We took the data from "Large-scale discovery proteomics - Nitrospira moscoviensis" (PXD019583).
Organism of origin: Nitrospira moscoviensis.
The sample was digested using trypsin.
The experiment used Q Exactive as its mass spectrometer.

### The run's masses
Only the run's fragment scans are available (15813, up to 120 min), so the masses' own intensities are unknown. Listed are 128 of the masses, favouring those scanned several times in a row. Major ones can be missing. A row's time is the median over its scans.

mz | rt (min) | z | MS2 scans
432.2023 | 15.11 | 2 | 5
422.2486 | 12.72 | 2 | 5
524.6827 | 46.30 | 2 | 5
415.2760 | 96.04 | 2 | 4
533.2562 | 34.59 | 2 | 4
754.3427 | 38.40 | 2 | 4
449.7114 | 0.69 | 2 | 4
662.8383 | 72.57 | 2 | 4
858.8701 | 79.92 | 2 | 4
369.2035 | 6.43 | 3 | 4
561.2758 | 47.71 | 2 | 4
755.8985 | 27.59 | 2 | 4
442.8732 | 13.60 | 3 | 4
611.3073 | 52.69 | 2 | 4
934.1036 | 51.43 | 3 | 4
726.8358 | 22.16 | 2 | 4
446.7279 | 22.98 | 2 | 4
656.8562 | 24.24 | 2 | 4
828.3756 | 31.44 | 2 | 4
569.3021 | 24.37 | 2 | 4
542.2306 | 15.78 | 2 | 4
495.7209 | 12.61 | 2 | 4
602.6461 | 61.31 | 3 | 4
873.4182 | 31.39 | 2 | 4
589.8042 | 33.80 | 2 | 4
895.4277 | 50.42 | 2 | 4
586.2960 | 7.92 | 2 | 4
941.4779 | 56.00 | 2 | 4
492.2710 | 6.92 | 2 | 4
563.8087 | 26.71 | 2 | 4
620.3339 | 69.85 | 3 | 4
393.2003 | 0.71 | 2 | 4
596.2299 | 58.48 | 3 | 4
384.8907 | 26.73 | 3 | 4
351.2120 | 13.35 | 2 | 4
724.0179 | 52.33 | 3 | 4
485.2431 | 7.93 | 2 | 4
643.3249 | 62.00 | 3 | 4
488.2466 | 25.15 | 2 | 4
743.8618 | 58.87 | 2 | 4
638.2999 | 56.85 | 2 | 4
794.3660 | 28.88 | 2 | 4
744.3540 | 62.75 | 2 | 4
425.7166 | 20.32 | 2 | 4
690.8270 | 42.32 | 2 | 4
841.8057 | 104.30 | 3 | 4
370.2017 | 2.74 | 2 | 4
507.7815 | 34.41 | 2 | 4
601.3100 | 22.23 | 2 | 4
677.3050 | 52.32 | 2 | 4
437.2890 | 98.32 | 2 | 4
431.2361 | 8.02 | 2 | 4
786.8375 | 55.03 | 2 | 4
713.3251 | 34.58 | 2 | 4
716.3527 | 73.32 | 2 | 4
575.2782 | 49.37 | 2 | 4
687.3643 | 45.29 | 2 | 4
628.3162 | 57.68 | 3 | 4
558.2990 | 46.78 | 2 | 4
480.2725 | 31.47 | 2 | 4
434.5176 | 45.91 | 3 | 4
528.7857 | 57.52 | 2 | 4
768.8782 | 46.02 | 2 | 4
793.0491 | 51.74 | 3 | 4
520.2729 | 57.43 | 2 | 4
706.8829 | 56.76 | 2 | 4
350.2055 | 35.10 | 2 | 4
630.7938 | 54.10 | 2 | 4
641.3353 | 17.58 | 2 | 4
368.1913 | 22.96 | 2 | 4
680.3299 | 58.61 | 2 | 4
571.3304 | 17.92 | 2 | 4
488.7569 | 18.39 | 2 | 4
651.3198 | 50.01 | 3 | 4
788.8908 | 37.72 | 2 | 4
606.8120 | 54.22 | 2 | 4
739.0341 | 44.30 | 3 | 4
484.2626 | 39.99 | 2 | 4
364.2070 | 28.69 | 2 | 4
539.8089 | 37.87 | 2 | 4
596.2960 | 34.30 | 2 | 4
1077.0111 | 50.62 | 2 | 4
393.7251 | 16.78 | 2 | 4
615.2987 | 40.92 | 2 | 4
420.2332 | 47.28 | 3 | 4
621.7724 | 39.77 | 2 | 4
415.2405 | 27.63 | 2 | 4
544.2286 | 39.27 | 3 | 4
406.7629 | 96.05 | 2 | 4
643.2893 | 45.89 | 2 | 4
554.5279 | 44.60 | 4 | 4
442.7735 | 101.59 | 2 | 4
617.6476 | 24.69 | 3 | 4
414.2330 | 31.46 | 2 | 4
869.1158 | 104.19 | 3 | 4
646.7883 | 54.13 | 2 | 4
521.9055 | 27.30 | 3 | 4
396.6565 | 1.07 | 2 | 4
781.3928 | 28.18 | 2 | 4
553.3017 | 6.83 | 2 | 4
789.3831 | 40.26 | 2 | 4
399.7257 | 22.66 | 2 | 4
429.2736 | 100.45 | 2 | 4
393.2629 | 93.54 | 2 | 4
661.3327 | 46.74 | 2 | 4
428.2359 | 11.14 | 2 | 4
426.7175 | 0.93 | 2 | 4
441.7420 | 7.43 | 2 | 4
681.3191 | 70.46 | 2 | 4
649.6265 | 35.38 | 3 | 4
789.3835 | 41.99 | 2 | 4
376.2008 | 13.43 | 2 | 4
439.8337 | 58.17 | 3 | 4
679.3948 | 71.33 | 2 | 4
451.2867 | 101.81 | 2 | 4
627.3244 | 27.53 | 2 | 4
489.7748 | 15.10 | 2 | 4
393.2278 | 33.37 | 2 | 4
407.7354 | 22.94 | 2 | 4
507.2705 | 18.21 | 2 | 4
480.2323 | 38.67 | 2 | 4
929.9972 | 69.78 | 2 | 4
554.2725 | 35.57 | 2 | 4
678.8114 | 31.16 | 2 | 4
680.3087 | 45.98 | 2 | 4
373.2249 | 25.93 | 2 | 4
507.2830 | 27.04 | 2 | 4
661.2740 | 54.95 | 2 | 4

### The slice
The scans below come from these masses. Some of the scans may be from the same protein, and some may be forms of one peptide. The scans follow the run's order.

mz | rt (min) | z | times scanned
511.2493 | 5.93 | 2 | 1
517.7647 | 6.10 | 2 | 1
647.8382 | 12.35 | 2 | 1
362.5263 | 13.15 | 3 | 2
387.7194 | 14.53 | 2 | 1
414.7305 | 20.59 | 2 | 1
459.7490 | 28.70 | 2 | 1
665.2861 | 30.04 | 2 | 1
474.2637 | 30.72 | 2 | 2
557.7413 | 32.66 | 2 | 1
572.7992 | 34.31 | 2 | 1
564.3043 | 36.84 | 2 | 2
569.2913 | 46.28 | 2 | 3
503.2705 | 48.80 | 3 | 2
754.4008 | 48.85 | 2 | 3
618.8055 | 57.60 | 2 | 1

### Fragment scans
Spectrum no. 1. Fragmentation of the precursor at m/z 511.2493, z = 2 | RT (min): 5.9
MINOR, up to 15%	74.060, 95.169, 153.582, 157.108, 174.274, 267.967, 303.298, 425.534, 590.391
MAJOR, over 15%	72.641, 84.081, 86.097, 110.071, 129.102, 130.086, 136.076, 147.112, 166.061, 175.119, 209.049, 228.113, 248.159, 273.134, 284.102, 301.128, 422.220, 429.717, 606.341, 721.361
Fragment annotation: 147.11 (y1), 248.16 (y2), 422.22 (y4), 606.34 (y6), 721.36 (y7), 429.72 (y8^2), 301.13 (b2), 129.10 (y1-H2O), 130.09 (y1-NH3), 273.13 (a2), 74.06 (immonium T), 84.08 (immonium K-NH3), 86.10 (immonium L/I), 110.07 (immonium H), 136.08 (immonium Y)
Proposed sequence: YHDLASSTK
Confidence in the match: high
Source protein: Uncharacterized protein (NITMOv2_0503, A0A0K2G7W3)

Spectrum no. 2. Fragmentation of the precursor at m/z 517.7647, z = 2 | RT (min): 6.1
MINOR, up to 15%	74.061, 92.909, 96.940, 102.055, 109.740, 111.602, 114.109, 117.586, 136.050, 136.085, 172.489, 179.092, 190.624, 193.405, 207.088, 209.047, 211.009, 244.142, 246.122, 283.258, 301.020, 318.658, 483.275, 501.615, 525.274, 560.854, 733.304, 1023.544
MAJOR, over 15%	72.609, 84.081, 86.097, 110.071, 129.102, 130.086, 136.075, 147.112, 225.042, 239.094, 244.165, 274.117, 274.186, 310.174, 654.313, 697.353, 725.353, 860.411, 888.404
Fragment annotation: 147.11 (y1), 310.17 (y2), 244.14 (b2), 525.27 (b5), 654.31 (b6), 725.35 (b7), 129.10 (y1-H2O), 130.09 (y1-NH3), 860.41 (y8-H2O), 318.66 (b6-H2O^2), 697.35 (a7), 84.08 (immonium K-NH3), 102.06 (immonium E), 136.08 (immonium Y)
Proposed sequence: RSPPSEAYK
Confidence in the match: high
Source protein: Glycine-zipper-containing OmpA-like membrane domain-containing protein (NITMOv2_2440, A0A0K2GD29)

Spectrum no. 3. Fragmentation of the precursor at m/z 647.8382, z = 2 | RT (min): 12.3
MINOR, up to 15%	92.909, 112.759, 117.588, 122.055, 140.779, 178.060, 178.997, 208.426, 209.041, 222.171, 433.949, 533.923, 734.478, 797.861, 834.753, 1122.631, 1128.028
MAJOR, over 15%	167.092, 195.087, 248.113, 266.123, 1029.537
Fragment annotation: 1029.54 (y10), 195.09 (b2), 266.12 (b3), 248.11 (b3-H2O), 167.09 (a2)
Proposed sequence: GHAPGAVTVTQEK
Confidence in the match: low
Source protein: NFACT RNA-binding domain-containing protein (NITMOv2_3667, A0A0K2GGU2), if the peptide is right

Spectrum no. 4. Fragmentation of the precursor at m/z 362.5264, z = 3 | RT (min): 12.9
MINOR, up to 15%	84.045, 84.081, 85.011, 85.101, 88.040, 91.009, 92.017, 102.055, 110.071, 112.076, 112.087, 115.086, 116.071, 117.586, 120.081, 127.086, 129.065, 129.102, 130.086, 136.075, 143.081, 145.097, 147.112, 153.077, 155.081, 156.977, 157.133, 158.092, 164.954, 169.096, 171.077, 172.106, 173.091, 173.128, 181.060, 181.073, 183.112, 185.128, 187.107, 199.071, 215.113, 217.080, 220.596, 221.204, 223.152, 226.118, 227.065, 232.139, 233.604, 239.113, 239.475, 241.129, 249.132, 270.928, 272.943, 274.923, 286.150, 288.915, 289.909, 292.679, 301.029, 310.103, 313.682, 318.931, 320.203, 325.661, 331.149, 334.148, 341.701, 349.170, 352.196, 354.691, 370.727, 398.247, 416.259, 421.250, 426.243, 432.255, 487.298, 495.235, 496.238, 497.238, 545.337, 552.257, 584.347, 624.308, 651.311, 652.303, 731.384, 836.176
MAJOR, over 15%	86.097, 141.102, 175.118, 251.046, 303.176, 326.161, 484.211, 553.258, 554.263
Fragment annotation: 175.12 (y1), 232.14 (y2), 303.18 (y3), 416.26 (y4), 487.30 (y5), 584.35 (y6), 292.68 (y6^2), 370.73 (y7^2), 421.25 (y8^2), 158.09 (y1-NH3), 215.11 (y2-NH3), 286.15 (y3-NH3), 398.25 (y4-H2O), 227.07 (b2-H2O), 484.21 (b4-H2O), 652.30 (b6-H2O), 102.06 (a1), 217.08 (a2), 426.24 (int TRPA), 84.05 (immonium E-H2O), 86.10 (immonium L/I), 88.04 (immonium D), 112.09 (immonium R-NH3)
Proposed sequence: EDTRPALAGR
Confidence in the match: high
Source protein: 3-hydroxyacid dehydrogenase (NITMOv2_4821, A0A0K2GK06)

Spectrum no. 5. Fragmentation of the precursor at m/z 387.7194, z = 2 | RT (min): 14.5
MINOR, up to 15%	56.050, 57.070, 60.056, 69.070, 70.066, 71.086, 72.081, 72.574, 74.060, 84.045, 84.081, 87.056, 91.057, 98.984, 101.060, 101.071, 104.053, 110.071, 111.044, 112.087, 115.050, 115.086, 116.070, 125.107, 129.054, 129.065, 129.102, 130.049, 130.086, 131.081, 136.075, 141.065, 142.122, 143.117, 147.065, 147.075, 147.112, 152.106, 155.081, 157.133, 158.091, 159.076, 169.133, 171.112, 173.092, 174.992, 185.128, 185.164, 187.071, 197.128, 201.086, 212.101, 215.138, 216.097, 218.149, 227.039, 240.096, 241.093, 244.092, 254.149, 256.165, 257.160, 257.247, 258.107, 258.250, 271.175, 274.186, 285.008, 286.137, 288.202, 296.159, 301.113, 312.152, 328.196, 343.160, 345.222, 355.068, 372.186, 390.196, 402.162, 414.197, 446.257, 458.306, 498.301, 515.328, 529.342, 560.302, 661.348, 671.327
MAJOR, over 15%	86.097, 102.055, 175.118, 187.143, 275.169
Fragment annotation: nothing assigned
Proposed sequence: no reliable match

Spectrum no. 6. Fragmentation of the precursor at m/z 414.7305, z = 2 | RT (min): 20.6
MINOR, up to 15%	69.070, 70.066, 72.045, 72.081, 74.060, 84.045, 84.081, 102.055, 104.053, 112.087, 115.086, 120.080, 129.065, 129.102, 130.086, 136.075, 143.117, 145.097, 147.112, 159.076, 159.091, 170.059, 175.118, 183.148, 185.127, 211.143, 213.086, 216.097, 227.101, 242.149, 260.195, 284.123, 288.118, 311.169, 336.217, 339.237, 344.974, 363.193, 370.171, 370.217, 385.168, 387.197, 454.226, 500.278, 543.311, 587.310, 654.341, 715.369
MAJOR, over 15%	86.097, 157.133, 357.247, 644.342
Fragment annotation: 175.12 (y1), 387.20 (y3), 500.28 (y4), 587.31 (y5), 715.37 (y7), 185.13 (b2), 242.15 (b3), 654.34 (b7), 370.17 (y3-NH3), 311.17 (b4-H2O), 157.13 (a2), 129.07 (int AG), 183.15 (int IP-CO), 211.14 (int IP), 213.09 (int PD), 216.10 (int AGS), 70.07 (immonium P), 86.10 (immonium L/I), 112.09 (immonium R-NH3)
Proposed sequence: IAGSIPDR
Confidence in the match: high
Source protein: Ferredoxin--NAD(+) reductase (NITMOv2_1384, A0A0K2GA10)

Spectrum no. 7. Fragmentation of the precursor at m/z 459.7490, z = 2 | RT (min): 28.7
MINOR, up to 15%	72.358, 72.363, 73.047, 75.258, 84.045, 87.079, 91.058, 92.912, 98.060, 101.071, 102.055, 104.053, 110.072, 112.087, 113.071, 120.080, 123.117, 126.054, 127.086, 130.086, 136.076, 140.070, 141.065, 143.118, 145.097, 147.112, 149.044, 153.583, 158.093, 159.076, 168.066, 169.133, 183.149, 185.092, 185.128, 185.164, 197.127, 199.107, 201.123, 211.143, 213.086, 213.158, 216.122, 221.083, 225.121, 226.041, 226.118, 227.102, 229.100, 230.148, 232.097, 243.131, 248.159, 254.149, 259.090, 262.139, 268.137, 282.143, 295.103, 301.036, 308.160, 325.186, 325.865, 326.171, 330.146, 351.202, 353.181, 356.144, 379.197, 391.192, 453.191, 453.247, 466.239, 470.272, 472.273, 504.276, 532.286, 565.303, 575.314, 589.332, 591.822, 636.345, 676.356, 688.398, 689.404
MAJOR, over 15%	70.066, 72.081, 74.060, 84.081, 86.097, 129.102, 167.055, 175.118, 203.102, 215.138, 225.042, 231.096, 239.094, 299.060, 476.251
Fragment annotation: 147.11 (y1), 248.16 (y2), 379.20 (y3), 476.25 (y4), 589.33 (y5), 688.40 (y6), 231.10 (b2), 129.10 (y1-H2O), 130.09 (y1-NH3), 230.15 (y2-H2O), 213.09 (b2-H2O), 74.06 (a1), 203.10 (a2), 330.15 (int PMT), 70.07 (immonium P), 72.08 (immonium V), 84.05 (immonium E-H2O), 84.08 (immonium K-NH3), 86.10 (immonium L/I), 102.06 (immonium E), 104.05 (immonium M), 232.10 (b2+i)
Proposed sequence: TEVLPMTK
Confidence in the match: high
Source protein: Uncharacterized protein (NITMOv2_4014, A0A0K2GHF9)

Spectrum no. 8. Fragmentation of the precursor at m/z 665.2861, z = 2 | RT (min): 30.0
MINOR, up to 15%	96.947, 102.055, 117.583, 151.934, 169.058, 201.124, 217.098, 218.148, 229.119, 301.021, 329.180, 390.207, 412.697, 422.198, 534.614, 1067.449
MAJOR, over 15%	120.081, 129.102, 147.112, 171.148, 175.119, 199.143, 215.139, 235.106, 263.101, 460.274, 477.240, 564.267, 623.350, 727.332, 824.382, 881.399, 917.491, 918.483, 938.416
Fragment annotation: 175.12 (y1), 390.21 (y4), 477.24 (y5), 564.27 (y6), 727.33 (y7), 824.38 (y8), 412.70 (y8^2), 881.40 (y9), 938.42 (y10), 1067.45 (y11), 263.10 (b2), 235.11 (a2), 102.06 (immonium E), 120.08 (immonium F)
Proposed sequence: FDEGGPYSSSGAR
Confidence in the match: high
Source protein: Uncharacterized protein (NITMOv2_0519, A0A0K2G7Q4)

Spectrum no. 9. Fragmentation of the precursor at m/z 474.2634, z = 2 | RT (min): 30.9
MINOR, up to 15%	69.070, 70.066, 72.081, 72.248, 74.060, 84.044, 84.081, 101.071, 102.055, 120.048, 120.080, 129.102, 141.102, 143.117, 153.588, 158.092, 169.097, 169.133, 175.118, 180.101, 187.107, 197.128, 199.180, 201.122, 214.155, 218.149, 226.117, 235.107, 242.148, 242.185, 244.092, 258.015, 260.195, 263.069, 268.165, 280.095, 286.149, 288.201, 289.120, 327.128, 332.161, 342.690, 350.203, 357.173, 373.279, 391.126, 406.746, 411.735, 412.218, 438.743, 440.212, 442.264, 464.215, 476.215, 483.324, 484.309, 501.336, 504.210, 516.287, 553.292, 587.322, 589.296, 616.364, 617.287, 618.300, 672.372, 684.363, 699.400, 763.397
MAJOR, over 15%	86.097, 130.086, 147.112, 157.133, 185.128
Fragment annotation: 147.11 (y1), 260.20 (y2), 373.28 (y3), 501.34 (y4), 616.36 (y5), 763.40 (y6), 438.74 (y7^2), 185.13 (b2), 332.16 (b3), 129.10 (y1-H2O), 130.09 (y1-NH3), 242.19 (y2-H2O), 483.32 (y4-H2O), 484.31 (y4-NH3), 699.40 (y6-CH4SO), 406.75 (y7-CH4SO^2), 268.17 (b3-CH4SO), 157.13 (a2), 442.26 (parent-CH4SO^2), 214.16 (int QI-CO), 242.15 (int QI), 244.09 (int DQ), 263.07 (int M[+15.9949]D), 357.17 (int DQI), 391.13 (int M[+15.9949]DQ), 504.21 (int LM[+15.9949]DQ), 84.04 (immonium Q-NH3), 84.08 (immonium K-NH3), 86.10 (immonium L/I), 101.07 (immonium Q)
Proposed sequence: ALM[+15.9949]DQIIK
Confidence in the match: high
Source protein: Uncharacterized protein (NITMOv2_4476, A0A0K2GIT2)

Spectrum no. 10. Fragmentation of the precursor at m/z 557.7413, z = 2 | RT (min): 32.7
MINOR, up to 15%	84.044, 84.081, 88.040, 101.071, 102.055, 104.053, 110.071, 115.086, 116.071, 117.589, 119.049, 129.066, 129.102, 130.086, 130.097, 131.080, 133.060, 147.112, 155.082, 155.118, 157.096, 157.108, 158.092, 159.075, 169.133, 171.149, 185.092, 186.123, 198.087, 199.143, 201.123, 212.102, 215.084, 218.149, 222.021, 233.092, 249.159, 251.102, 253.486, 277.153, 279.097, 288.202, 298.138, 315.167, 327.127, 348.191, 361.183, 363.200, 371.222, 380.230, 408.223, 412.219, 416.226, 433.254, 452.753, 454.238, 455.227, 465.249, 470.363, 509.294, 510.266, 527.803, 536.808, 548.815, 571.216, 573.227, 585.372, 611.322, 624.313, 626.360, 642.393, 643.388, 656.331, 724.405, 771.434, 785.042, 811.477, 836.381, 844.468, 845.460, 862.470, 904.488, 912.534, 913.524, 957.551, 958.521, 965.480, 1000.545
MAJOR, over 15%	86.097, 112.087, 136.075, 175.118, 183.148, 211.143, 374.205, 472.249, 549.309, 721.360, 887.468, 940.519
Fragment annotation: 175.12 (y1), 363.20 (y3), 510.27 (y4), 624.31 (y5), 721.36 (y6), 361.18 (y6^2), 836.38 (y7), 279.10 (b2), 157.11 (y1-H2O), 158.09 (y1-NH3), 251.10 (a2), 327.13 (int DPN), 88.04 (immonium D), 112.09 (immonium R-NH3), 136.08 (immonium Y)
Proposed sequence: YDDPNFSTR
Confidence in the match: high
Source protein: 3-hydroxyacid dehydrogenase (NITMOv2_4821, A0A0K2GK06)

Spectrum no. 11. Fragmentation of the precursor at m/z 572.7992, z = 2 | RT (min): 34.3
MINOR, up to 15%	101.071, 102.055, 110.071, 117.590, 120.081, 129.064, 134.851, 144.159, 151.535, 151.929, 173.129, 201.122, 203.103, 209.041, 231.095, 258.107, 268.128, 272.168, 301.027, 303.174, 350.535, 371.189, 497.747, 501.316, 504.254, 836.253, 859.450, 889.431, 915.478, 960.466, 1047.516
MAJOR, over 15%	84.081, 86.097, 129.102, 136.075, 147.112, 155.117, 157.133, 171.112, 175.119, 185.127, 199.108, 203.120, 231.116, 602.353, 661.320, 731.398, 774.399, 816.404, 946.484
Fragment annotation: 175.12 (y1), 303.17 (y2), 661.32 (y6), 774.40 (y7), 889.43 (y8), 960.47 (y9), 185.13 (b2), 371.19 (b4), 157.13 (a2), 258.11 (int AAD), 86.10 (immonium L/I), 101.07 (immonium Q), 102.06 (immonium E)
Proposed sequence: LAADLSAAEQR
Confidence in the match: high
Source protein: Putative Outer membrane protein, OmpA/MotB family (NITMOv2_0198, A0A0K2G6R5)

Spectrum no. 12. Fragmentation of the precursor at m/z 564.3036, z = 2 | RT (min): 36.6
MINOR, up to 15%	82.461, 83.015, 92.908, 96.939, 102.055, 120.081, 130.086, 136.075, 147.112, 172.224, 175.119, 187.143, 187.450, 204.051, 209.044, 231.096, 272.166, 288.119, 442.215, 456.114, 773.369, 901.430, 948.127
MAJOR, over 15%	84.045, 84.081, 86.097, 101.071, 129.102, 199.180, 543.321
Fragment annotation: 175.12 (y1), 543.32 (y5), 272.17 (y5^2), 773.37 (y7), 901.43 (y8), 442.22 (y8-H2O^2), 199.18 (a2), 84.05 (immonium Q-NH3), 86.10 (immonium L/I), 101.07 (immonium Q)
Proposed sequence: LLQDDPALSR
Confidence in the match: fairly high
Source protein: ATP-dependent RNA helicase HrpB (hrpB, A0A0K2GCM0)

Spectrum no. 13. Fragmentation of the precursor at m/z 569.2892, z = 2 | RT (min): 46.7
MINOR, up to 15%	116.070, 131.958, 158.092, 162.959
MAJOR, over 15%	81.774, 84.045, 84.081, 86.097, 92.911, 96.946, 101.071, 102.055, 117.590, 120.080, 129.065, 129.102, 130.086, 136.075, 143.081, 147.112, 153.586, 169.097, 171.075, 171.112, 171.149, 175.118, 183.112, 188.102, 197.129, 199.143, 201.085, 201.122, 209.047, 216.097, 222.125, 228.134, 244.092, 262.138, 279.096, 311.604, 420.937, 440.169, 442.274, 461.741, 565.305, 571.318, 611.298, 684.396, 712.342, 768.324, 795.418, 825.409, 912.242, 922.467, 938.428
Fragment annotation: nothing assigned
Proposed sequence: unassigned

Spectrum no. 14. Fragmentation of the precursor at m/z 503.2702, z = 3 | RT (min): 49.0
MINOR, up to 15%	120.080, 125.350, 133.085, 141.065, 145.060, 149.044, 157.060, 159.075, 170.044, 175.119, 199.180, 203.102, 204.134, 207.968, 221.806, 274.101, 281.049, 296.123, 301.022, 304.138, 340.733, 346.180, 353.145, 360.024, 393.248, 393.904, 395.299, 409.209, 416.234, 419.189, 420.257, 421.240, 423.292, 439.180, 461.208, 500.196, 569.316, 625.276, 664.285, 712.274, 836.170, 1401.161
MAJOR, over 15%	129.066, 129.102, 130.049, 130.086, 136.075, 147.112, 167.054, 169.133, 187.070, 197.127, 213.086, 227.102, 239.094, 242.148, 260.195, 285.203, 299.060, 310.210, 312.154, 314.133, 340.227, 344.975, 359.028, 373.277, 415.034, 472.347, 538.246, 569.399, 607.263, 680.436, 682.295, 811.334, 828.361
Fragment annotation: 147.11 (y1), 260.20 (y2), 373.28 (y3), 472.35 (y4), 569.40 (y5), 285.20 (y5^2), 197.13 (b2), 312.15 (b3), 409.21 (b4), 538.25 (b5), 625.28 (b6), 682.30 (b7), 811.33 (b8), 129.10 (y1-H2O), 130.09 (y1-NH3), 680.44 (y6-NH3), 607.26 (b6-H2O), 664.29 (b7-H2O), 169.13 (a2), 274.10 (int ESG), 296.12 (int PES-H2O), 310.21 (int PVL), 314.13 (int PES), 423.29 (int PVLI), 439.18 (int PDPE), 500.20 (int PESGE)
Proposed sequence: VPDPESGEQPVLIK
Confidence in the match: fairly high
Other candidates: PVDPESGEQPVLIK [very low]
These differ by one swap of neighbours.
Source protein: Uncharacterized protein (NITMOv2_0519, A0A0K2G7Q4)

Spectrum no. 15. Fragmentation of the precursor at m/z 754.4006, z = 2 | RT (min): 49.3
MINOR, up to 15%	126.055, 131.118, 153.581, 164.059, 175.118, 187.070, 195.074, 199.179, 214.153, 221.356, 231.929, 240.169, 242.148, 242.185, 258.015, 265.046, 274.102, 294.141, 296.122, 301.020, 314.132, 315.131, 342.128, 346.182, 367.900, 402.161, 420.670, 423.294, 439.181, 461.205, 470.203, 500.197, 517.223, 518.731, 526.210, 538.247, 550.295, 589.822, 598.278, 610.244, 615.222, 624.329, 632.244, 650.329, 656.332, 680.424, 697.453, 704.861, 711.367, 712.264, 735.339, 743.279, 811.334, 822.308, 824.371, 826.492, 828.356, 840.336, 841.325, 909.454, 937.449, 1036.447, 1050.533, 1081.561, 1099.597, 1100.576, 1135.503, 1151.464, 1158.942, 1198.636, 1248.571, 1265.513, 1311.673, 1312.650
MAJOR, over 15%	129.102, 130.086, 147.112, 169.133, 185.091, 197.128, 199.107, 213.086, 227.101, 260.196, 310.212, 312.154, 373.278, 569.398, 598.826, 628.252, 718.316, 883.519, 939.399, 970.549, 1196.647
Same neutral mass as scan 14, at another charge and at about the same time. The peaks in common include that scan's b2, b3, b5, b8, y1, y2, y3 and y5.
Fragment annotation: 147.11 (y1), 260.20 (y2), 373.28 (y3), 569.40 (y5), 697.45 (y6), 826.49 (y7), 883.52 (y8), 970.55 (y9), 1099.60 (y10), 550.30 (y10^2), 1196.65 (y11), 598.83 (y11^2), 1311.67 (y12), 656.33 (y12^2), 704.86 (y13^2), 197.13 (b2), 312.15 (b3), 538.25 (b5), 811.33 (b8), 939.40 (b9), 1036.45 (b10), 1135.50 (b11), 129.10 (y1-H2O), 130.09 (y1-NH3), 242.19 (y2-H2O), 680.42 (y6-NH3), 1081.56 (y10-H2O), 589.82 (y11-H2O^2), 294.14 (b3-H2O), 169.13 (a2), 185.09 (int PD-CO), 187.07 (int GE), 199.11 (int PE-CO), 213.09 (int PD), 227.10 (int PE), 274.10 (int ESG), 296.12 (int PES-H2O), 310.21 (int PVL), 314.13 (int PES), 342.13 (int DPE), 402.16 (int SGEQ), 423.29 (int PVLI), 439.18 (int PDPE), 500.20 (int PESGE), 526.21 (int PDPES), 628.25 (int PESGEQ)
Proposed sequence: VPDPESGEQPVLIK
Confidence in the match: high
Source protein: Uncharacterized protein (NITMOv2_0519, A0A0K2G7Q4)

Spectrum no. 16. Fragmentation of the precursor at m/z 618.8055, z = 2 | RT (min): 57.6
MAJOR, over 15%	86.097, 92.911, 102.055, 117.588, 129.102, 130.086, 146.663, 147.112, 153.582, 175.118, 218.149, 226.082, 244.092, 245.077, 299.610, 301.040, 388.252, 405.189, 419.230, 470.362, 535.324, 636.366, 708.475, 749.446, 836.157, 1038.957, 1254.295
Fragment annotation: 147.11 (y1), 218.15 (y2), 388.25 (y4), 535.32 (y5), 636.37 (y6), 749.45 (y7), 244.09 (b2), 129.10 (y1-H2O), 130.09 (y1-NH3), 226.08 (b2-H2O), 102.06 (a1), 245.08 (int DE), 86.10 (immonium L/I)
Proposed sequence: ENDELTFGLAK
Confidence in the match: high
Source protein: NFACT RNA-binding domain-containing protein (NITMOv2_3667, A0A0K2GGU2)

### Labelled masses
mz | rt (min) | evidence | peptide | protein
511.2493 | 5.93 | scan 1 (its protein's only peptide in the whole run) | YHDLASSTK | Uncharacterized protein (A0A0K2G7W3) (rests on one peptide)
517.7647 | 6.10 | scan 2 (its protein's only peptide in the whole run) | RSPPSEAYK | Glycine-zipper-containing OmpA-like membrane domain-containing protein (A0A0K2GD29) (rests on one peptide)
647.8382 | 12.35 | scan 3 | GHAPGAVTVTQEK (uncertain) | NFACT RNA-binding domain-containing protein (A0A0K2GGU2), if the peptide is right
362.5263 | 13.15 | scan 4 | EDTRPALAGR | 3-hydroxyacid dehydrogenase (A0A0K2GK06)
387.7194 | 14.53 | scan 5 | unknown | -
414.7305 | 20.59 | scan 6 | IAGSIPDR | Ferredoxin--NAD(+) reductase (A0A0K2GA10)
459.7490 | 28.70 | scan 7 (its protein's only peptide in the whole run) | TEVLPMTK | Uncharacterized protein (A0A0K2GHF9) (rests on one peptide)
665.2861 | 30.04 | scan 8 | FDEGGPYSSSGAR | Uncharacterized protein (A0A0K2G7Q4)
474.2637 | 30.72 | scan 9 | ALM[+15.9949]DQIIK | Uncharacterized protein (A0A0K2GIT2)
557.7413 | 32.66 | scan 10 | YDDPNFSTR | 3-hydroxyacid dehydrogenase (A0A0K2GK06)
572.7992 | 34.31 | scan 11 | LAADLSAAEQR | Putative Outer membrane protein, OmpA/MotB family (A0A0K2G6R5)
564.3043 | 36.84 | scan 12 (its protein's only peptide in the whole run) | LLQDDPALSR | hrpB (rests on one peptide)
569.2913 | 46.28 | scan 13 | unknown | -
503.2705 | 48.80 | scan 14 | VPDPESGEQPVLIK | Uncharacterized protein (A0A0K2G7Q4)
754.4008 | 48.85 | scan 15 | VPDPESGEQPVLIK | Uncharacterized protein (A0A0K2G7Q4)
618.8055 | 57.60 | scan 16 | ENDELTFGLAK | NFACT RNA-binding domain-containing protein (A0A0K2GGU2)

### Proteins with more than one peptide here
- Scans 4 and 10: 2 peptides of 3-hydroxyacid dehydrogenase (NITMOv2_4821, A0A0K2GK06). These scans cover residues 77-86 and 225-233 of its 289 residues.
- Scans 8, 14 and 15: 2 peptides of Uncharacterized protein (NITMOv2_0519, A0A0K2G7Q4). These scans cover residues 123-136 and 329-341 of its 438 residues.